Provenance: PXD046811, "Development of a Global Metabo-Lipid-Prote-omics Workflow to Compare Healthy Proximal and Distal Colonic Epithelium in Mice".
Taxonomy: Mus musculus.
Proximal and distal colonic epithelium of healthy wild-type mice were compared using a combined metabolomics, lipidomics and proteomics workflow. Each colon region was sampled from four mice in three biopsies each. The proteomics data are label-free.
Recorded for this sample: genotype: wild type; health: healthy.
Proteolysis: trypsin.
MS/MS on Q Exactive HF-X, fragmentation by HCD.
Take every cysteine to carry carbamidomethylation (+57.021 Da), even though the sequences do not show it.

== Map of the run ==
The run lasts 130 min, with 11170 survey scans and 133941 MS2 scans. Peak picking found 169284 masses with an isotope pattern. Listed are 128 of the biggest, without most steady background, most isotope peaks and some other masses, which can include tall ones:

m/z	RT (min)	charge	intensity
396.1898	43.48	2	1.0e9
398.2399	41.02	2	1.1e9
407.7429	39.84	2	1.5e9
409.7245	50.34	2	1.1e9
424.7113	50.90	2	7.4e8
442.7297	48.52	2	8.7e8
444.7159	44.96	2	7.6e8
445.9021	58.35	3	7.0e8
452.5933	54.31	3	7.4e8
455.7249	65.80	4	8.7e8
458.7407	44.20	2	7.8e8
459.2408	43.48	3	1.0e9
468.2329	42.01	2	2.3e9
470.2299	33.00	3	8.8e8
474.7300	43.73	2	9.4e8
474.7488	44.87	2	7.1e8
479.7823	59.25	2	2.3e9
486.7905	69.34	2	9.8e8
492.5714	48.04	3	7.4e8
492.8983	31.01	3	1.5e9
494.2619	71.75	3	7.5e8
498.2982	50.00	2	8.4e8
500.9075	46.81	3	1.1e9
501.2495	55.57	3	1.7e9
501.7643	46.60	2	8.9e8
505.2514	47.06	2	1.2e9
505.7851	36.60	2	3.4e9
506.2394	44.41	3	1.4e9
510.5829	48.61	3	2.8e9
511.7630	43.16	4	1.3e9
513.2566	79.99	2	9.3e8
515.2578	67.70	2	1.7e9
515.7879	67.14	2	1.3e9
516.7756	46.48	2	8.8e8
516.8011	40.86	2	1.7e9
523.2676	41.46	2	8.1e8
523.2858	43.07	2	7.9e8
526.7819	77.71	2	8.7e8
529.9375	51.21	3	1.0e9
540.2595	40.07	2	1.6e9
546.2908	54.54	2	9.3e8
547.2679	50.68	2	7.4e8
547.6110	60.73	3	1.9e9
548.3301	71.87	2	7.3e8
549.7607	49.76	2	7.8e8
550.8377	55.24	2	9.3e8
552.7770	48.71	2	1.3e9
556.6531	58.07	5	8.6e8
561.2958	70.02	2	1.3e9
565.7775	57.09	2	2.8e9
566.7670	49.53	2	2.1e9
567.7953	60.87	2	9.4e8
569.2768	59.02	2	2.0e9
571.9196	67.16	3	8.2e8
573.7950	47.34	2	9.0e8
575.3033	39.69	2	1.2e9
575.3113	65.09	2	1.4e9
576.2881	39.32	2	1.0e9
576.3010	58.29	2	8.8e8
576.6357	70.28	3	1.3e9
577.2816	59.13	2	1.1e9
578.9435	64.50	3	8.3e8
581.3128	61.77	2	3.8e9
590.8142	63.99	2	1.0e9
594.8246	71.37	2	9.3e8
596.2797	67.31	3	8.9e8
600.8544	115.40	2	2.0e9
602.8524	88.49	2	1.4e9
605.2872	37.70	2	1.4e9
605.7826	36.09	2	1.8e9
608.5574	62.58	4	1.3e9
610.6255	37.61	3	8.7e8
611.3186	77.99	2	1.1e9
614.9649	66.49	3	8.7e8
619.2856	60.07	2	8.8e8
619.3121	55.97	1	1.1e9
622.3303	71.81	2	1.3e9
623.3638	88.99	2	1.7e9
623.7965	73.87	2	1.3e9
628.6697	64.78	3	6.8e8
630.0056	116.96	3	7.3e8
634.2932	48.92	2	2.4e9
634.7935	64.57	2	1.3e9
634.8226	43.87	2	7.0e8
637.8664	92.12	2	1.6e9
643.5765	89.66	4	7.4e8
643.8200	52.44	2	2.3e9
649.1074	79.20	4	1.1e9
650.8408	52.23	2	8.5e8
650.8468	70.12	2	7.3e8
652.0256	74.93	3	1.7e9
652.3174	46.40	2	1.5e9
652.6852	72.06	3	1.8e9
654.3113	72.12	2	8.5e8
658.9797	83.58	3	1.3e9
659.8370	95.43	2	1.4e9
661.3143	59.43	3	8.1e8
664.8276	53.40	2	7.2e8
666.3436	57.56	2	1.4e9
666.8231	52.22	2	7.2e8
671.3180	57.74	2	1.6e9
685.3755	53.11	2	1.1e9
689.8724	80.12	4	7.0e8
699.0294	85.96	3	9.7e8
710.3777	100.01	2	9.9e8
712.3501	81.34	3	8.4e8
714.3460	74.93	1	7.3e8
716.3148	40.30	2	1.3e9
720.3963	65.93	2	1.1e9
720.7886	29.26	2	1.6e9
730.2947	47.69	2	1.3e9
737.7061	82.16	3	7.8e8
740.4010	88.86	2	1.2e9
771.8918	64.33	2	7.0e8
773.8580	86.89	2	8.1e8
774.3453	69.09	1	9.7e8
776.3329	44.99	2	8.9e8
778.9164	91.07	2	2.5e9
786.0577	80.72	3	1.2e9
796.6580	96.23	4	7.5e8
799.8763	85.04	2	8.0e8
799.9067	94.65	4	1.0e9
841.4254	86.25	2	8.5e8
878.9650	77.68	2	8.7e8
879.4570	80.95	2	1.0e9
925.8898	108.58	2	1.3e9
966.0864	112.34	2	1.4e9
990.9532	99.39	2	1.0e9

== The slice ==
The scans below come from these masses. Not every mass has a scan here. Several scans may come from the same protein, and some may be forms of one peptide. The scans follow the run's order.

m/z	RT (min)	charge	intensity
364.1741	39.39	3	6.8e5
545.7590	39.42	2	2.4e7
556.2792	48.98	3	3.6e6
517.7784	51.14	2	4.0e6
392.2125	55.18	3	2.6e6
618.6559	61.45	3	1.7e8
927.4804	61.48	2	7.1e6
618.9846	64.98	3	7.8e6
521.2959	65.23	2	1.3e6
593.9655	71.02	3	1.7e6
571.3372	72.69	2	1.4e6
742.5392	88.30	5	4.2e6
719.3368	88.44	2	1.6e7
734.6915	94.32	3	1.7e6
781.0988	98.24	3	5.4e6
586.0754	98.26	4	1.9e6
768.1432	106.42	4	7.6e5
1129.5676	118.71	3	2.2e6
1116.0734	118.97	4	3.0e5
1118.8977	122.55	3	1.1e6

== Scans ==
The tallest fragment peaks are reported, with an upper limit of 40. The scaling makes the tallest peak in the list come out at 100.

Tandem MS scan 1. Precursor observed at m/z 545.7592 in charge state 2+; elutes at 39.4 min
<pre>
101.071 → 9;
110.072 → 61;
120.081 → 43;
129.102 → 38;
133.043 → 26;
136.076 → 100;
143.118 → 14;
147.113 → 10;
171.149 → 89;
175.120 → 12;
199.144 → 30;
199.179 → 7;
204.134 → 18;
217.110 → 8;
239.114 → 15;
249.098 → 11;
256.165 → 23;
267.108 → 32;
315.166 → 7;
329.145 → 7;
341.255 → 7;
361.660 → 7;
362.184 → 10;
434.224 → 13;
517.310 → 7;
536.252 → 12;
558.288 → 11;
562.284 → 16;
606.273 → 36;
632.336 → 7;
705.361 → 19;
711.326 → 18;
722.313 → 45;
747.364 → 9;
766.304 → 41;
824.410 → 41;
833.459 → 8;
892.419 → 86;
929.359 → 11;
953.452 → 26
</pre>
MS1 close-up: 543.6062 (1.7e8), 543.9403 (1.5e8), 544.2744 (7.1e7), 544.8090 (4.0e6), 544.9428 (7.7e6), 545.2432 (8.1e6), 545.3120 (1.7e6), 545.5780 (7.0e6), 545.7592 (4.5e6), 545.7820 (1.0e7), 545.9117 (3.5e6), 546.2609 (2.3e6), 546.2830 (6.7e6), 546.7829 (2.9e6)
Possible sequences: {"HELGANMYR": 0.99}
Assignments: 110.072 = Imm-H, 136.076 = Imm-Y, 175.120 = y1, 239.114 = a2, 249.098 = b2-H2O, 267.108 = b2, 362.184 = b3-H2O, 711.326 = y6, 824.410 = y7, 953.452 = y8
Likely also present: VVGICGTQEK (2+), giving 147.113 = y1, 199.144 = b2, 256.165 = b3, 562.284 = y5, 722.313 = y6, 892.419 = y8

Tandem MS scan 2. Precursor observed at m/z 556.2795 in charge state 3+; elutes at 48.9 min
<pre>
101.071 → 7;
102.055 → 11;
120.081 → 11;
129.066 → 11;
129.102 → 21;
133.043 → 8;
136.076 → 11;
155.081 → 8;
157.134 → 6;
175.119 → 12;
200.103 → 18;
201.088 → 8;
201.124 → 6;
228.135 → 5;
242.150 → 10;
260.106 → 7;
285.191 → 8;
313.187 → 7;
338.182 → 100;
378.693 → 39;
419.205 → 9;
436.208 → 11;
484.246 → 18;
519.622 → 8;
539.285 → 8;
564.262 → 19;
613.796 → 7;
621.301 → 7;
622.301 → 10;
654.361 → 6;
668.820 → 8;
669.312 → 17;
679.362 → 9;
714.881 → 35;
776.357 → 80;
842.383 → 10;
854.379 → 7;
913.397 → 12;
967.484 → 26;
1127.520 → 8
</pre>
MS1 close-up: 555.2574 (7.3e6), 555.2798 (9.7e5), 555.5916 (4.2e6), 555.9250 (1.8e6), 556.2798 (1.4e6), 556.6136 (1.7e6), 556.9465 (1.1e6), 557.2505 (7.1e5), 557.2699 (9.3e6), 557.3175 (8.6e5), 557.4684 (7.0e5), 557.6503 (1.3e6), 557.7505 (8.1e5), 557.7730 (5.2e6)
Possible sequences: {"AGALQVCPTDSYTKR": 0.99}
Assignments: 101.071 = a2, 129.066 = b2, 133.043 = Imm-C(cam), 136.076 = Imm-Y, 175.119 = y1, 200.103 = b3, 242.150 = int. GAL, 285.191 = a4, 313.187 = b4, 484.246 = y8 2+, 564.262 = y9 2+, 613.796 = y10 2+, 654.361 = y5, 668.820 = y11-H2O 2+, 669.312 = y11-NH3 2+, 967.484 = y8, 1127.520 = y9

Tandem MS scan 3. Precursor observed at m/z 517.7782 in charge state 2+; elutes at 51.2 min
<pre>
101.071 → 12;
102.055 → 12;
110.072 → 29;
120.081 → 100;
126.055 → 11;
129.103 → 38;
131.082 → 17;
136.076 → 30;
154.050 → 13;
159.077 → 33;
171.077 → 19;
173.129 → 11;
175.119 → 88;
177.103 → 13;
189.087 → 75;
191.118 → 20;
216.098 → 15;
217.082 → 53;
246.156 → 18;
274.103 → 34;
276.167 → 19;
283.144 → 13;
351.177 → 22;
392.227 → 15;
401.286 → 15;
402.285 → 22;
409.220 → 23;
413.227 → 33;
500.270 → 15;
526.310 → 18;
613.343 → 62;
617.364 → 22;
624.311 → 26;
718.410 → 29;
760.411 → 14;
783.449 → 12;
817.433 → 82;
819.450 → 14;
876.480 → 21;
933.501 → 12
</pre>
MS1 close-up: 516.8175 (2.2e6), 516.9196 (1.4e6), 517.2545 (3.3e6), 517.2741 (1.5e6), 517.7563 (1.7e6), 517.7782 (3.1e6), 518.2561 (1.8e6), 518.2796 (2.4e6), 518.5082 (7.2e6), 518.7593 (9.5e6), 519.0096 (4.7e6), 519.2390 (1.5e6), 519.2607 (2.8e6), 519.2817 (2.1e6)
Possible sequences: {"TGGTTTDLLR": 0.99}
Assignments: 131.082 = a2, 159.077 = b2, 175.119 = y1, 216.098 = b3, 401.286 = y3, 617.364 = y5, 718.410 = y6, 819.450 = y7, 876.480 = y8, 933.501 = y9

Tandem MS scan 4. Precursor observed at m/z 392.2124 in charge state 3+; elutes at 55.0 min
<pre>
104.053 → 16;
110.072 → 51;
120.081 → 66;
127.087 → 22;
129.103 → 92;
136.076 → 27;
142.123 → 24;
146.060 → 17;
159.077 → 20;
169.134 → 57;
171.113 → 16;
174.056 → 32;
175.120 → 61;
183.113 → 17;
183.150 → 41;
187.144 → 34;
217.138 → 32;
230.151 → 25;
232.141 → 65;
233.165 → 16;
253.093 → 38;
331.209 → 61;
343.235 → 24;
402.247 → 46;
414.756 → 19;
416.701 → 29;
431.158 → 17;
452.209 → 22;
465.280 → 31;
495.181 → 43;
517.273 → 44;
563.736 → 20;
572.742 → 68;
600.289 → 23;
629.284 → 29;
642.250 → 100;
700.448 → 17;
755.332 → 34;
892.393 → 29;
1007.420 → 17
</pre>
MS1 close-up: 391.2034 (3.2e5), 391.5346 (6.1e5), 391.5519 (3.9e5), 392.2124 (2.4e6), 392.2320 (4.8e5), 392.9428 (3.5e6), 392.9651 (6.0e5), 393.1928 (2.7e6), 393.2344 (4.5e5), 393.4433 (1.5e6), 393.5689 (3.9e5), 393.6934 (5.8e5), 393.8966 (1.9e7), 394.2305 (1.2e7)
Possible sequences: {"TKLPW[+31.9898]DAVGR": 0.90}
Assignments: 175.120 = y1, 230.151 = b2, 232.141 = y2, 331.209 = y3, 343.235 = b3, 402.247 = y4, 416.701 = y7 2+, 431.158 = int. PW[+31.9898]D, 517.273 = y5

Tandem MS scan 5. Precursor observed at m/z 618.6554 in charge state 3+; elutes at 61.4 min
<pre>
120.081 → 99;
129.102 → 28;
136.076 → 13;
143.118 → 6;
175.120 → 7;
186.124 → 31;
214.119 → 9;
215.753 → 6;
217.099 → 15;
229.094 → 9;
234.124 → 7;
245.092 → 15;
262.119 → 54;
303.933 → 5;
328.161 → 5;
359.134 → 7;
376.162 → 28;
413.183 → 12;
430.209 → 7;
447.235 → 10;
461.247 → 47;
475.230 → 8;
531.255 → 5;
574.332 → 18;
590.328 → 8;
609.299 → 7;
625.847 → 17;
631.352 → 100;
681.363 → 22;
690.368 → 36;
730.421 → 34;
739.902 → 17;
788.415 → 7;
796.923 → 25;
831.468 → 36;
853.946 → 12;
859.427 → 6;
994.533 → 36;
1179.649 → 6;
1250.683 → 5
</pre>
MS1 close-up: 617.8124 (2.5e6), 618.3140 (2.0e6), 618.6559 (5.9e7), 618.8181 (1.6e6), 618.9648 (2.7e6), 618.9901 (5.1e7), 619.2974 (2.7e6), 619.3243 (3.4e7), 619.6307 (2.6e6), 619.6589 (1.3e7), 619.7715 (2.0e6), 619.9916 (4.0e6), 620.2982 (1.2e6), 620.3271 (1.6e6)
Possible sequences: {"FNNVEAGKYTVGLGQTR": 0.99}
Assignments: 120.081 = Imm-F, 136.076 = Imm-Y, 175.120 = y1, 186.124 = int. GK, 214.119 = int. NV, 229.094 = int. NN, 234.124 = a2, 245.092 = b2-NH3, 262.119 = b2, 328.161 = int. NNV, 359.134 = b3-NH3, 376.162 = b3, 447.235 = a4, 461.247 = y4, 475.230 = b4, 574.332 = y5, 590.328 = y11 2+, 625.847 = y12 2+, 631.352 = y6, 681.363 = y13-H2O 2+, 690.368 = y13 2+, 730.421 = y7, 739.902 = y14 2+, 788.415 = y15-NH3 2+, 796.923 = y15 2+, 831.468 = y8, 853.946 = y16 2+, 994.533 = y9, 1179.649 = y11, 1250.683 = y12

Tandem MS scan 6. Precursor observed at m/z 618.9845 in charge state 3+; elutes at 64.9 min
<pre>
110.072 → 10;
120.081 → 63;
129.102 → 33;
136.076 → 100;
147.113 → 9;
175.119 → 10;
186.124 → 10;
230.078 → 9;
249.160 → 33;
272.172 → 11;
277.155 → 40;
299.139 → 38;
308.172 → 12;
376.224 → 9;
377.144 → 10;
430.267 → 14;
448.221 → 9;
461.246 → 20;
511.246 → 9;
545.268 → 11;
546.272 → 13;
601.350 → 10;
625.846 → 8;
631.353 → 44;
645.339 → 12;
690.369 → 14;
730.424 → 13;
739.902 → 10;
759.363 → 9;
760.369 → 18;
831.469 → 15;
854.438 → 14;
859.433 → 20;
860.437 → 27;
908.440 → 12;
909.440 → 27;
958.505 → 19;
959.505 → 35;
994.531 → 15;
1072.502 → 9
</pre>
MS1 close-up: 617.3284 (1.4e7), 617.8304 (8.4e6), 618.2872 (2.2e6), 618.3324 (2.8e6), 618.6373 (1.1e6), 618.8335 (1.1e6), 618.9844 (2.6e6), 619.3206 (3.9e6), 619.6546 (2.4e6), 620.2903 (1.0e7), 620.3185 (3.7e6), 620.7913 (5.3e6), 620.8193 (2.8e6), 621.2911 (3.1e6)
Relative to scan 5, this peptide measures about 0.99 Da heavier. Shared peaks include scan 5's y4, y6, y7, y8, y9, y12 2+, y13 2+ and y14 2+. Moved by the same mass, divided by the ion's charge: that scan's b3 to 377.144, y16 2+ to 854.438.
Possible sequences: {"FN[+0.9840]NVEAGKYTVGLGQTR": 0.60, "FNN[+0.9840]VEAGKYTVGLGQTR": 0.35}
The fragments leave the site open.
Assignments (best match): 120.081 = Imm-F, 136.076 = Imm-Y, 175.119 = y1, 186.124 = int. GK, 230.078 = int. N[+0.9840]N, 377.144 = b3, 461.246 = y4, 625.846 = y12 2+, 631.353 = y6, 690.369 = y13 2+, 730.424 = y7, 739.902 = y14 2+, 831.469 = y8, 854.438 = y16 2+, 994.531 = y9

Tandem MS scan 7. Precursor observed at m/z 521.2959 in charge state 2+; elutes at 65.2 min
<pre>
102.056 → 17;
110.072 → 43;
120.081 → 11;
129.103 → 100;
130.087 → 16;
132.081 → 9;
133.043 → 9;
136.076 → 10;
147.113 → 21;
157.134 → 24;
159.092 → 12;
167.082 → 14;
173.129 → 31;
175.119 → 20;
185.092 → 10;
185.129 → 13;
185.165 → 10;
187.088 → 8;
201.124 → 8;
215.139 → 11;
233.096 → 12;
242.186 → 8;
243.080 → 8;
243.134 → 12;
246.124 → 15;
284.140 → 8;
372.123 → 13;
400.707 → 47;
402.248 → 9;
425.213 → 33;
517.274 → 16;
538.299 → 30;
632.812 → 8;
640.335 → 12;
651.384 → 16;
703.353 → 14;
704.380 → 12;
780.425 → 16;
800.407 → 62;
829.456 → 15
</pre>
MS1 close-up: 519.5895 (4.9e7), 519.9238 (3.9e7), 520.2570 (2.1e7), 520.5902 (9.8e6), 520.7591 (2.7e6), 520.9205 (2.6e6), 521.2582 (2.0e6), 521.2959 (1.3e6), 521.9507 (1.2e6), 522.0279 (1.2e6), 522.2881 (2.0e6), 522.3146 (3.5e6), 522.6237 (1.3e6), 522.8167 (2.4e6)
Relative to scan 4, this peptide measures about 133.04 Da lighter. Shared peaks include that scan's y1, y4 and y5.
Possible sequences: {"KLPWDAVGR": 0.99}
Assignments: 159.092 = Imm-W, 175.119 = y1, 242.186 = b2, 400.707 = y7 2+, 402.248 = y4, 517.274 = y5, 703.353 = y6, 800.407 = y7

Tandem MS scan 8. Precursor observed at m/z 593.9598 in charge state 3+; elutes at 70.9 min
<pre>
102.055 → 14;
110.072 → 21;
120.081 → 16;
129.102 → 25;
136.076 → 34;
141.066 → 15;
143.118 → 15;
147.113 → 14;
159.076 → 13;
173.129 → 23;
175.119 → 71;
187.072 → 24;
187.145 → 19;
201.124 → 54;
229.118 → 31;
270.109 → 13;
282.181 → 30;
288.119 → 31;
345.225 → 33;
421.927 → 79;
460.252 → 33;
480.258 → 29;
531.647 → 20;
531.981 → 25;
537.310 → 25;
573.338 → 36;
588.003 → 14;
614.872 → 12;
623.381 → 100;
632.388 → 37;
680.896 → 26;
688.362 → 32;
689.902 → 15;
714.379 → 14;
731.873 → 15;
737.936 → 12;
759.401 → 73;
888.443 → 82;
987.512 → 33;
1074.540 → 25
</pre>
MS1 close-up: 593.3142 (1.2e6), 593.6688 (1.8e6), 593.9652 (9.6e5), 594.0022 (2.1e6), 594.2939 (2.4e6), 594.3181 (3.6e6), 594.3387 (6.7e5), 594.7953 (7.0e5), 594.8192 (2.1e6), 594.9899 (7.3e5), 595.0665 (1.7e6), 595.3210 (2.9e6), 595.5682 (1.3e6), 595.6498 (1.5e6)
Possible sequences: {"SIRDIETSEEMLTQK": 0.60}
Assignments: 102.055 = Imm-E, 129.102 = y1-H2O, 147.113 = y1, 173.129 = a2, 201.124 = b2, 714.379 = b6

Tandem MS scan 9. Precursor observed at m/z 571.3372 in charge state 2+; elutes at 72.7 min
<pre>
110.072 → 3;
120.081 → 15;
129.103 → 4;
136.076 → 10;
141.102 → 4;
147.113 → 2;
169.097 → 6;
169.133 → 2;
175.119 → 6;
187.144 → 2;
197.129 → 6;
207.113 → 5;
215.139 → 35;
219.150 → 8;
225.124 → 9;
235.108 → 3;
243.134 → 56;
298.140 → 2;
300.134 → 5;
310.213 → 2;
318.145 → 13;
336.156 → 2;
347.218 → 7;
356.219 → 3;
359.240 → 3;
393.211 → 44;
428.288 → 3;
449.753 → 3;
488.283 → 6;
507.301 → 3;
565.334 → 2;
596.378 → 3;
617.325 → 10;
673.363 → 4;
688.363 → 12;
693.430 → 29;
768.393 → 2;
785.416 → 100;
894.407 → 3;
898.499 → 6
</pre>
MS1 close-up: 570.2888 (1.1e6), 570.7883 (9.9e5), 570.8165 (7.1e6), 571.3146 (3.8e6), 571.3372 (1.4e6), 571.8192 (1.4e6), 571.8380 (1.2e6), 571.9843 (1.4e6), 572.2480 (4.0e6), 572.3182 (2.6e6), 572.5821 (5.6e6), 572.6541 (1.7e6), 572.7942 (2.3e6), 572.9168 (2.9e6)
Possible sequences: {"FSTIPPAPLAK": 0.99}
Assignments: 120.081 = Imm-F, 129.103 = y1-H2O, 147.113 = y1, 207.113 = a2, 235.108 = b2, 318.145 = b3-H2O, 336.156 = b3, 347.218 = y7 2+, 428.288 = y4, 596.378 = y6, 693.430 = y7
Likely also present: ELIPAEEALR (2+), giving 175.119 = y1, 243.134 = b2, 356.219 = b3, 359.240 = y3, 488.283 = y4, 617.325 = y5, 688.363 = y6, 785.416 = y7, 898.499 = y8

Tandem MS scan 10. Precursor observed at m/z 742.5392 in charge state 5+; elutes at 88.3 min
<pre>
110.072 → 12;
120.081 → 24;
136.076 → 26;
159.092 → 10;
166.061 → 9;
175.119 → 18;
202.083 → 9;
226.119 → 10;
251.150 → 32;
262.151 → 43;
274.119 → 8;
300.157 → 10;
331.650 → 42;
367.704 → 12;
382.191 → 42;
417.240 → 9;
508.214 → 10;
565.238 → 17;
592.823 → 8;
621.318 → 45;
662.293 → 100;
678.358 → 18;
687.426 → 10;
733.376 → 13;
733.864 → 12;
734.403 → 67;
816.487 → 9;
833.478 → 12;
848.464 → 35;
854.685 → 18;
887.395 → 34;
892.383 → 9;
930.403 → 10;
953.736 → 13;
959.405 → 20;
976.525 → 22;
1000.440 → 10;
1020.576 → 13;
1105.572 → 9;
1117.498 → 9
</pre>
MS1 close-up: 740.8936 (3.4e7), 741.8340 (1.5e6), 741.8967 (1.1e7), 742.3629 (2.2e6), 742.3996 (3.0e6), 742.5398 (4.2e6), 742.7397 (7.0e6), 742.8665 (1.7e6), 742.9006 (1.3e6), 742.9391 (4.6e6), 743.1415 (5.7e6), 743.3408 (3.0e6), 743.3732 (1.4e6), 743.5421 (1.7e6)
Possible sequences: {"IHMPAALVSNLCDDKYNWYYHTEPQPGMDSR": 0.99}
Assignments: 110.072 = Imm-H, 136.076 = Imm-Y, 159.092 = Imm-W, 175.119 = y1, 202.083 = int. SN, 226.119 = int. PQ, 251.150 = b2, 262.151 = y2, 274.119 = y5-H2O 2+, 331.650 = y6 2+, 367.704 = b7 2+, 382.191 = b3, 417.240 = b8 2+, 508.214 = y4, 565.238 = y5, 621.318 = b6, 662.293 = y6, 734.403 = b7, 833.478 = b8, 854.685 = y20 3+, 892.383 = y21 3+, 930.403 = y22 3+, 959.405 = y23 3+, 1117.498 = y10
Likely also present: GSFSEQGINEFLR (2+), giving 678.358 = y5, 848.464 = y7, 976.525 = y8, 1105.572 = y9

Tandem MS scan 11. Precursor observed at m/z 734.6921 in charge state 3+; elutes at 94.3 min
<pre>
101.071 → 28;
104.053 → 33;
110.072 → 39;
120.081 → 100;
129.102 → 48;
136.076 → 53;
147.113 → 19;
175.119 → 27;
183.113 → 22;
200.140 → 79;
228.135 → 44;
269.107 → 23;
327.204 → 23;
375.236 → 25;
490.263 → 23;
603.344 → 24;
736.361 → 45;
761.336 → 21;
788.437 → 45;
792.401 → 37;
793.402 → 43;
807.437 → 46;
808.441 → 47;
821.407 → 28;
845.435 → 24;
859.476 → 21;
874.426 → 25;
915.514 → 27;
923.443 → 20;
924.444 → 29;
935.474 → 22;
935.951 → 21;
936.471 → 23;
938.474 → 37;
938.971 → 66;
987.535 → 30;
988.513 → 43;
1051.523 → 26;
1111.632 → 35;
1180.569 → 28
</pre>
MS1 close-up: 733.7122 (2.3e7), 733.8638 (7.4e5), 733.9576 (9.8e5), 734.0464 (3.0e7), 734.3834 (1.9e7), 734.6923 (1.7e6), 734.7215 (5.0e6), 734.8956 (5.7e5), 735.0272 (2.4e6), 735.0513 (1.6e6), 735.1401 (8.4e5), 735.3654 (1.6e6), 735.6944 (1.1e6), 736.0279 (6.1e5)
Possible sequences: {"LHDINAQMVEDQ[+0.9840]GFLDSLR": 0.95}
Assignments: 101.071 = Imm-Q, 104.053 = Imm-M, 110.072 = Imm-H, 120.081 = Imm-F, 175.119 = y1, 375.236 = y3, 490.263 = y4, 603.344 = y5, 792.401 = b7, 807.437 = y7, 808.441 = y7 isotope, 923.443 = b8

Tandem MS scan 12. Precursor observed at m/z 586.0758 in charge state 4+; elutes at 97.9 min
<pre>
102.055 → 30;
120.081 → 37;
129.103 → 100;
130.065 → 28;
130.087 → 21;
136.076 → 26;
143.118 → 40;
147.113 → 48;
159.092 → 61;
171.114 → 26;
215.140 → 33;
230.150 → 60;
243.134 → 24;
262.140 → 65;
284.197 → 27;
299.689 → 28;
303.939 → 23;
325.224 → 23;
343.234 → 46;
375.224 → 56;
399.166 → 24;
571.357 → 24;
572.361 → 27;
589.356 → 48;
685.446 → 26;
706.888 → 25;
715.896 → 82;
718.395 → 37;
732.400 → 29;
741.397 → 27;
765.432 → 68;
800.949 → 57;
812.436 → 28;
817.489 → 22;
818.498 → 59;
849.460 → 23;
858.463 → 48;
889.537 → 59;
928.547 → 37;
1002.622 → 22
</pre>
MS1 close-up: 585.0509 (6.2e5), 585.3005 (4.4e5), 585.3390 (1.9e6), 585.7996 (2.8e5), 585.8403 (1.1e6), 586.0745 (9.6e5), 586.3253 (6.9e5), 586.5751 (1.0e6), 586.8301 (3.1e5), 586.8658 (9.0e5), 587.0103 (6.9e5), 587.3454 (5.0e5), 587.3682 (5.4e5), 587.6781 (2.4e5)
Possible sequences: {"TKLPWDAVGRLEVGTETIIDK": 0.99}
Assignments: 102.055 = Imm-E, 129.103 = y1-H2O, 130.087 = y1-NH3, 147.113 = y1, 159.092 = Imm-W, 215.140 = int. TI, 230.150 = b2, 243.134 = int. LE, 262.140 = y2, 325.224 = b3-H2O, 343.234 = b3, 375.224 = y3, 399.166 = int. PWD, 589.356 = y5, 706.888 = y13-H2O 2+, 715.896 = y13 2+, 718.395 = y6, 732.400 = b20 3+, 741.397 = b6, 765.432 = y14 2+, 800.949 = y15 2+, 812.436 = b7, 849.460 = y16-H2O 2+, 858.463 = y16 2+
Likely also present: GIIASSIGTILK (2+), giving 171.114 = b2, 284.197 = b3, 818.498 = y8, 889.537 = y9, 1002.622 = y10

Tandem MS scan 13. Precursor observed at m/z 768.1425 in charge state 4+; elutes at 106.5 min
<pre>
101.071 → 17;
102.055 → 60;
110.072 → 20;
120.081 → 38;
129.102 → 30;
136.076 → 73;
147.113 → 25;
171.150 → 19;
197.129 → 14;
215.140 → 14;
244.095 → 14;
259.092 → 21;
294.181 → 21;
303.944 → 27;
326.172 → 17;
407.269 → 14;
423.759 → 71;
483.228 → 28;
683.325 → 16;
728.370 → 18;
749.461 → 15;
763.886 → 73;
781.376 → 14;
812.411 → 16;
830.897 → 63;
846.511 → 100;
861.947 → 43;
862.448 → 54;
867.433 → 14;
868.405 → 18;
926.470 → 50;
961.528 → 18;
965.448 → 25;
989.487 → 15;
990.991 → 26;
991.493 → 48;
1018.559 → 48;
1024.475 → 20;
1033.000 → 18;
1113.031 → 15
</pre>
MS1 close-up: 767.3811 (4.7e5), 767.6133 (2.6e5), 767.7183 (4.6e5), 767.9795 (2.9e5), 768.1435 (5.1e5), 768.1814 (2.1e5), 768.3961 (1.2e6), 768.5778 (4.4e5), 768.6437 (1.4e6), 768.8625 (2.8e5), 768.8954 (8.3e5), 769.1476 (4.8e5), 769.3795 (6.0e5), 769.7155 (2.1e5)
Possible sequences: {"VVEKDSDVFLHWAPVEEAGDPTQILFK": 0.99}
Assignments: 101.071 = Imm-Q, 102.055 = Imm-E, 110.072 = Imm-H, 120.081 = Imm-F, 129.102 = y1-H2O, 147.113 = y1, 171.150 = a2, 197.129 = int. PV, 244.095 = int. AGD, 259.092 = int. EE, 294.181 = y2, 326.172 = int. PVE, 407.269 = y3, 423.759 = y7 2+, 728.370 = b12 2+, 749.461 = y6, 763.886 = b13 2+, 812.411 = b14 2+, 846.511 = y7, 861.947 = b15 2+, 862.448 = b15 2+ isotope, 926.470 = b16 2+, 990.991 = b17 2+, 991.493 = b17 2+ isotope, 1018.559 = y9

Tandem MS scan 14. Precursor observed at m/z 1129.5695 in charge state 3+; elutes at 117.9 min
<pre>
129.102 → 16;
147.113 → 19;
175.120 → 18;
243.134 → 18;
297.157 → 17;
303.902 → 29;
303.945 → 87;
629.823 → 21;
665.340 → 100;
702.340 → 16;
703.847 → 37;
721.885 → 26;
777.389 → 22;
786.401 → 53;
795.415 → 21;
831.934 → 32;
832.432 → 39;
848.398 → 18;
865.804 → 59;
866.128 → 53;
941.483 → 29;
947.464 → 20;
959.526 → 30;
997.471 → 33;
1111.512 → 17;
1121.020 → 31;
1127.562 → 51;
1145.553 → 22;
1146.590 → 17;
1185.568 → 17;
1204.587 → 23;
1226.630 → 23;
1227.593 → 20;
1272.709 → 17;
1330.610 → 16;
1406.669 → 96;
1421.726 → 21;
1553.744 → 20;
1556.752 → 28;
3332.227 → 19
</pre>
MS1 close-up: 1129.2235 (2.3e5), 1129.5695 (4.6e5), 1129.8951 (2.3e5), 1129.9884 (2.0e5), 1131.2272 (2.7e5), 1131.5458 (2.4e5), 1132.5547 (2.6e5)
Possible sequences: {"TDTW[+31.9898]PKDVGILALEVYFPAQYVDQTDLEK": 0.35}
Assignments: 129.102 = y1-H2O, 147.113 = y1, 297.157 = int. PAQ, 629.823 = b11 2+, 665.340 = b12 2+, 703.847 = y12 2+, 721.885 = b13 2+, 777.389 = y13 2+, 786.401 = b14 2+, 848.398 = y7, 947.464 = y8, 1145.553 = b10, 1406.669 = y12, 1553.744 = y13

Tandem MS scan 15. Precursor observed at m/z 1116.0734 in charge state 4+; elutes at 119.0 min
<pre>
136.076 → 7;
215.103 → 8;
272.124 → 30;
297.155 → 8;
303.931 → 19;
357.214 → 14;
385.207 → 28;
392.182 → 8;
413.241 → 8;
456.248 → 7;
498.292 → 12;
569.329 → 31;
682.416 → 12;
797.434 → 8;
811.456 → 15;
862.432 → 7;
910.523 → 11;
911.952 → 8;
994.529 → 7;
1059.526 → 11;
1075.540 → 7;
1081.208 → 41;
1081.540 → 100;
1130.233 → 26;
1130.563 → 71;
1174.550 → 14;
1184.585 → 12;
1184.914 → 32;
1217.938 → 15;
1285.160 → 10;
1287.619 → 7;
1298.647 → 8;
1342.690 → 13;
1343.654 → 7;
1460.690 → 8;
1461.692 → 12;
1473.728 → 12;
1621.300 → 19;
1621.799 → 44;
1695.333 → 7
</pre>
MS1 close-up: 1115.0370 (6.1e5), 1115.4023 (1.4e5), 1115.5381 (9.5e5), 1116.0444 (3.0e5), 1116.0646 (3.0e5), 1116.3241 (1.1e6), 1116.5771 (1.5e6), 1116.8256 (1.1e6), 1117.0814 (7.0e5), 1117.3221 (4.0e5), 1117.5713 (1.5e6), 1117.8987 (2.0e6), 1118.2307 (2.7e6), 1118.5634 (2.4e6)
Possible sequences: {"DVGILALEVYFPAQYVDQTDLEKFNNVEAGKYTVGLGQTR": 0.90}
Assignments: 136.076 = Imm-Y, 215.103 = b2, 272.124 = b3, 297.155 = int. PAQ, 357.214 = a4, 385.207 = b4, 392.182 = int. EVY, 413.241 = int. ALEV, 498.292 = b5, 569.329 = b6, 682.416 = b7, 811.456 = b8, 910.523 = b9, 994.529 = y9, 1081.208 = y29 3+, 1081.540 = y29 3+ isotope, 1130.233 = y30 3+, 1130.563 = y30 3+ isotope, 1184.585 = y31 3+, 1184.914 = y31 3+ isotope, 1621.300 = y29 2+, 1621.799 = y29 2+ isotope

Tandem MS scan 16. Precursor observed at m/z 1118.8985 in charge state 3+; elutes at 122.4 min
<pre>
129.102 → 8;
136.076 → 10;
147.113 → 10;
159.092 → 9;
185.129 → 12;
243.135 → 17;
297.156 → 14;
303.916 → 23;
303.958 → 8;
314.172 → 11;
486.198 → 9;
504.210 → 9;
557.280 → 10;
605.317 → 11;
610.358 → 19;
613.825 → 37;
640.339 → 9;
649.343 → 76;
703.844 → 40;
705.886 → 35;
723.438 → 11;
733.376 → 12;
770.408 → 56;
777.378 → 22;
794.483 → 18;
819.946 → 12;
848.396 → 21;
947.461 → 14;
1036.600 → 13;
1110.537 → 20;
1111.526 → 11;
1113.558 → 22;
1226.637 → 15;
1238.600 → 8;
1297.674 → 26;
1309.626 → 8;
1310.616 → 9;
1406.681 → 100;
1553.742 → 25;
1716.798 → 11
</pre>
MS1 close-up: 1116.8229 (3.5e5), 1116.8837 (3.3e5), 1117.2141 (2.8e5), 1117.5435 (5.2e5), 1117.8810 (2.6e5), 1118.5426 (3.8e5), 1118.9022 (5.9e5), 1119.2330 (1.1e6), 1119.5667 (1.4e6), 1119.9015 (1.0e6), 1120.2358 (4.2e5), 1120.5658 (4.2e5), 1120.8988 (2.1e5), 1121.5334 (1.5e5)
Possible sequences: {"TDTWPKDVGILALEVYFPAQYVDQTDLEK": 0.99}
Assignments: 129.102 = y1-H2O, 136.076 = Imm-Y, 147.113 = y1, 159.092 = Imm-W, 185.129 = int. LA, 243.135 = int. LE, 297.156 = int. PAQ, 314.172 = int. ALE, 486.198 = b4-H2O, 504.210 = b4, 557.280 = b10 2+, 605.317 = y5, 610.358 = int. PKDVGI, 613.825 = b11 2+, 640.339 = b12-H2O 2+, 649.343 = b12 2+, 703.844 = y12 2+, 705.886 = b13 2+, 733.376 = y6, 770.408 = b14 2+, 777.378 = y13 2+, 819.946 = b15 2+, 848.396 = y7, 947.461 = y8, 1110.537 = y9, 1113.558 = b10, 1226.637 = b11, 1238.600 = y10, 1297.674 = b12, 1309.626 = y11, 1406.681 = y12, 1553.742 = y13, 1716.798 = y14

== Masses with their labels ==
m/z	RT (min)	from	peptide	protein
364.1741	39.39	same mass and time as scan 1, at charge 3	HELGANMYR	Chdh
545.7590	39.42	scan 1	HELGANMYR	Chdh
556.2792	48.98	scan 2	AGALQVCPTDSYTKR	Tln2
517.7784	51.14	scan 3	TGGTTTDLLR	Tcea3
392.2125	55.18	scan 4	TKLPW[+31.9898]DAVGR	Hmgcs2
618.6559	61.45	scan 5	FNNVEAGKYTVGLGQTR	Hmgcs2
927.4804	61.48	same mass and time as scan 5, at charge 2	FNNVEAGKYTVGLGQTR	Hmgcs2
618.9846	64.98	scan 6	FN[+0.9840]NVEAGKYTVGLGQTR (site uncertain)	Hmgcs2
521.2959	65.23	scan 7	KLPWDAVGR	Hmgcs2
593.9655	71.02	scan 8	SIRDIETSEEMLTQK (uncertain)	Ikbip, if the peptide is right
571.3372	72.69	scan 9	FSTIPPAPLAK	Hmgcs2
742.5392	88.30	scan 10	IHMPAALVSNLCDDKYNWYYHTEPQPGMDSR	Chdh
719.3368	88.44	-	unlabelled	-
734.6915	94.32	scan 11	LHDINAQMVEDQ[+0.9840]GFLDSLR	Ap2b1
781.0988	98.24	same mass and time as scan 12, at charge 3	TKLPWDAVGRLEVGTETIIDK	Hmgcs2
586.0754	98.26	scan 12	TKLPWDAVGRLEVGTETIIDK	Hmgcs2
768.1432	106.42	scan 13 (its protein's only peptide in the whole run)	VVEKDSDVFLHWAPVEEAGDPTQILFK	Tbc1d17 (rests on one peptide)
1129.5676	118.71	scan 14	TDTW[+31.9898]PKDVGILALEVYFPAQYVDQTDLEK (only a guess)	Hmgcs2, if the peptide is right
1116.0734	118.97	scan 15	DVGILALEVYFPAQYVDQTDLEKFNNVEAGKYTVGLGQTR	Hmgcs2
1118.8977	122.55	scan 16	TDTWPKDVGILALEVYFPAQYVDQTDLEK	Hmgcs2

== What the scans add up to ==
- Scans 1 and 10: 2 peptides of Choline dehydrogenase, mitochondrial (Chdh, Q8BJ64). These scans cover residues 90-120 and 175-183 of its 596 residues.
- Scans 4, 5, 6, 7, 9, 12, 15 and 16: 7 peptides of Hydroxymethylglutaryl-CoA synthase, mitochondrial (Hmgcs2, P54869). These scans cover residues 36-92 and 117-137 of its 508 residues. Scan 14 may belong here too.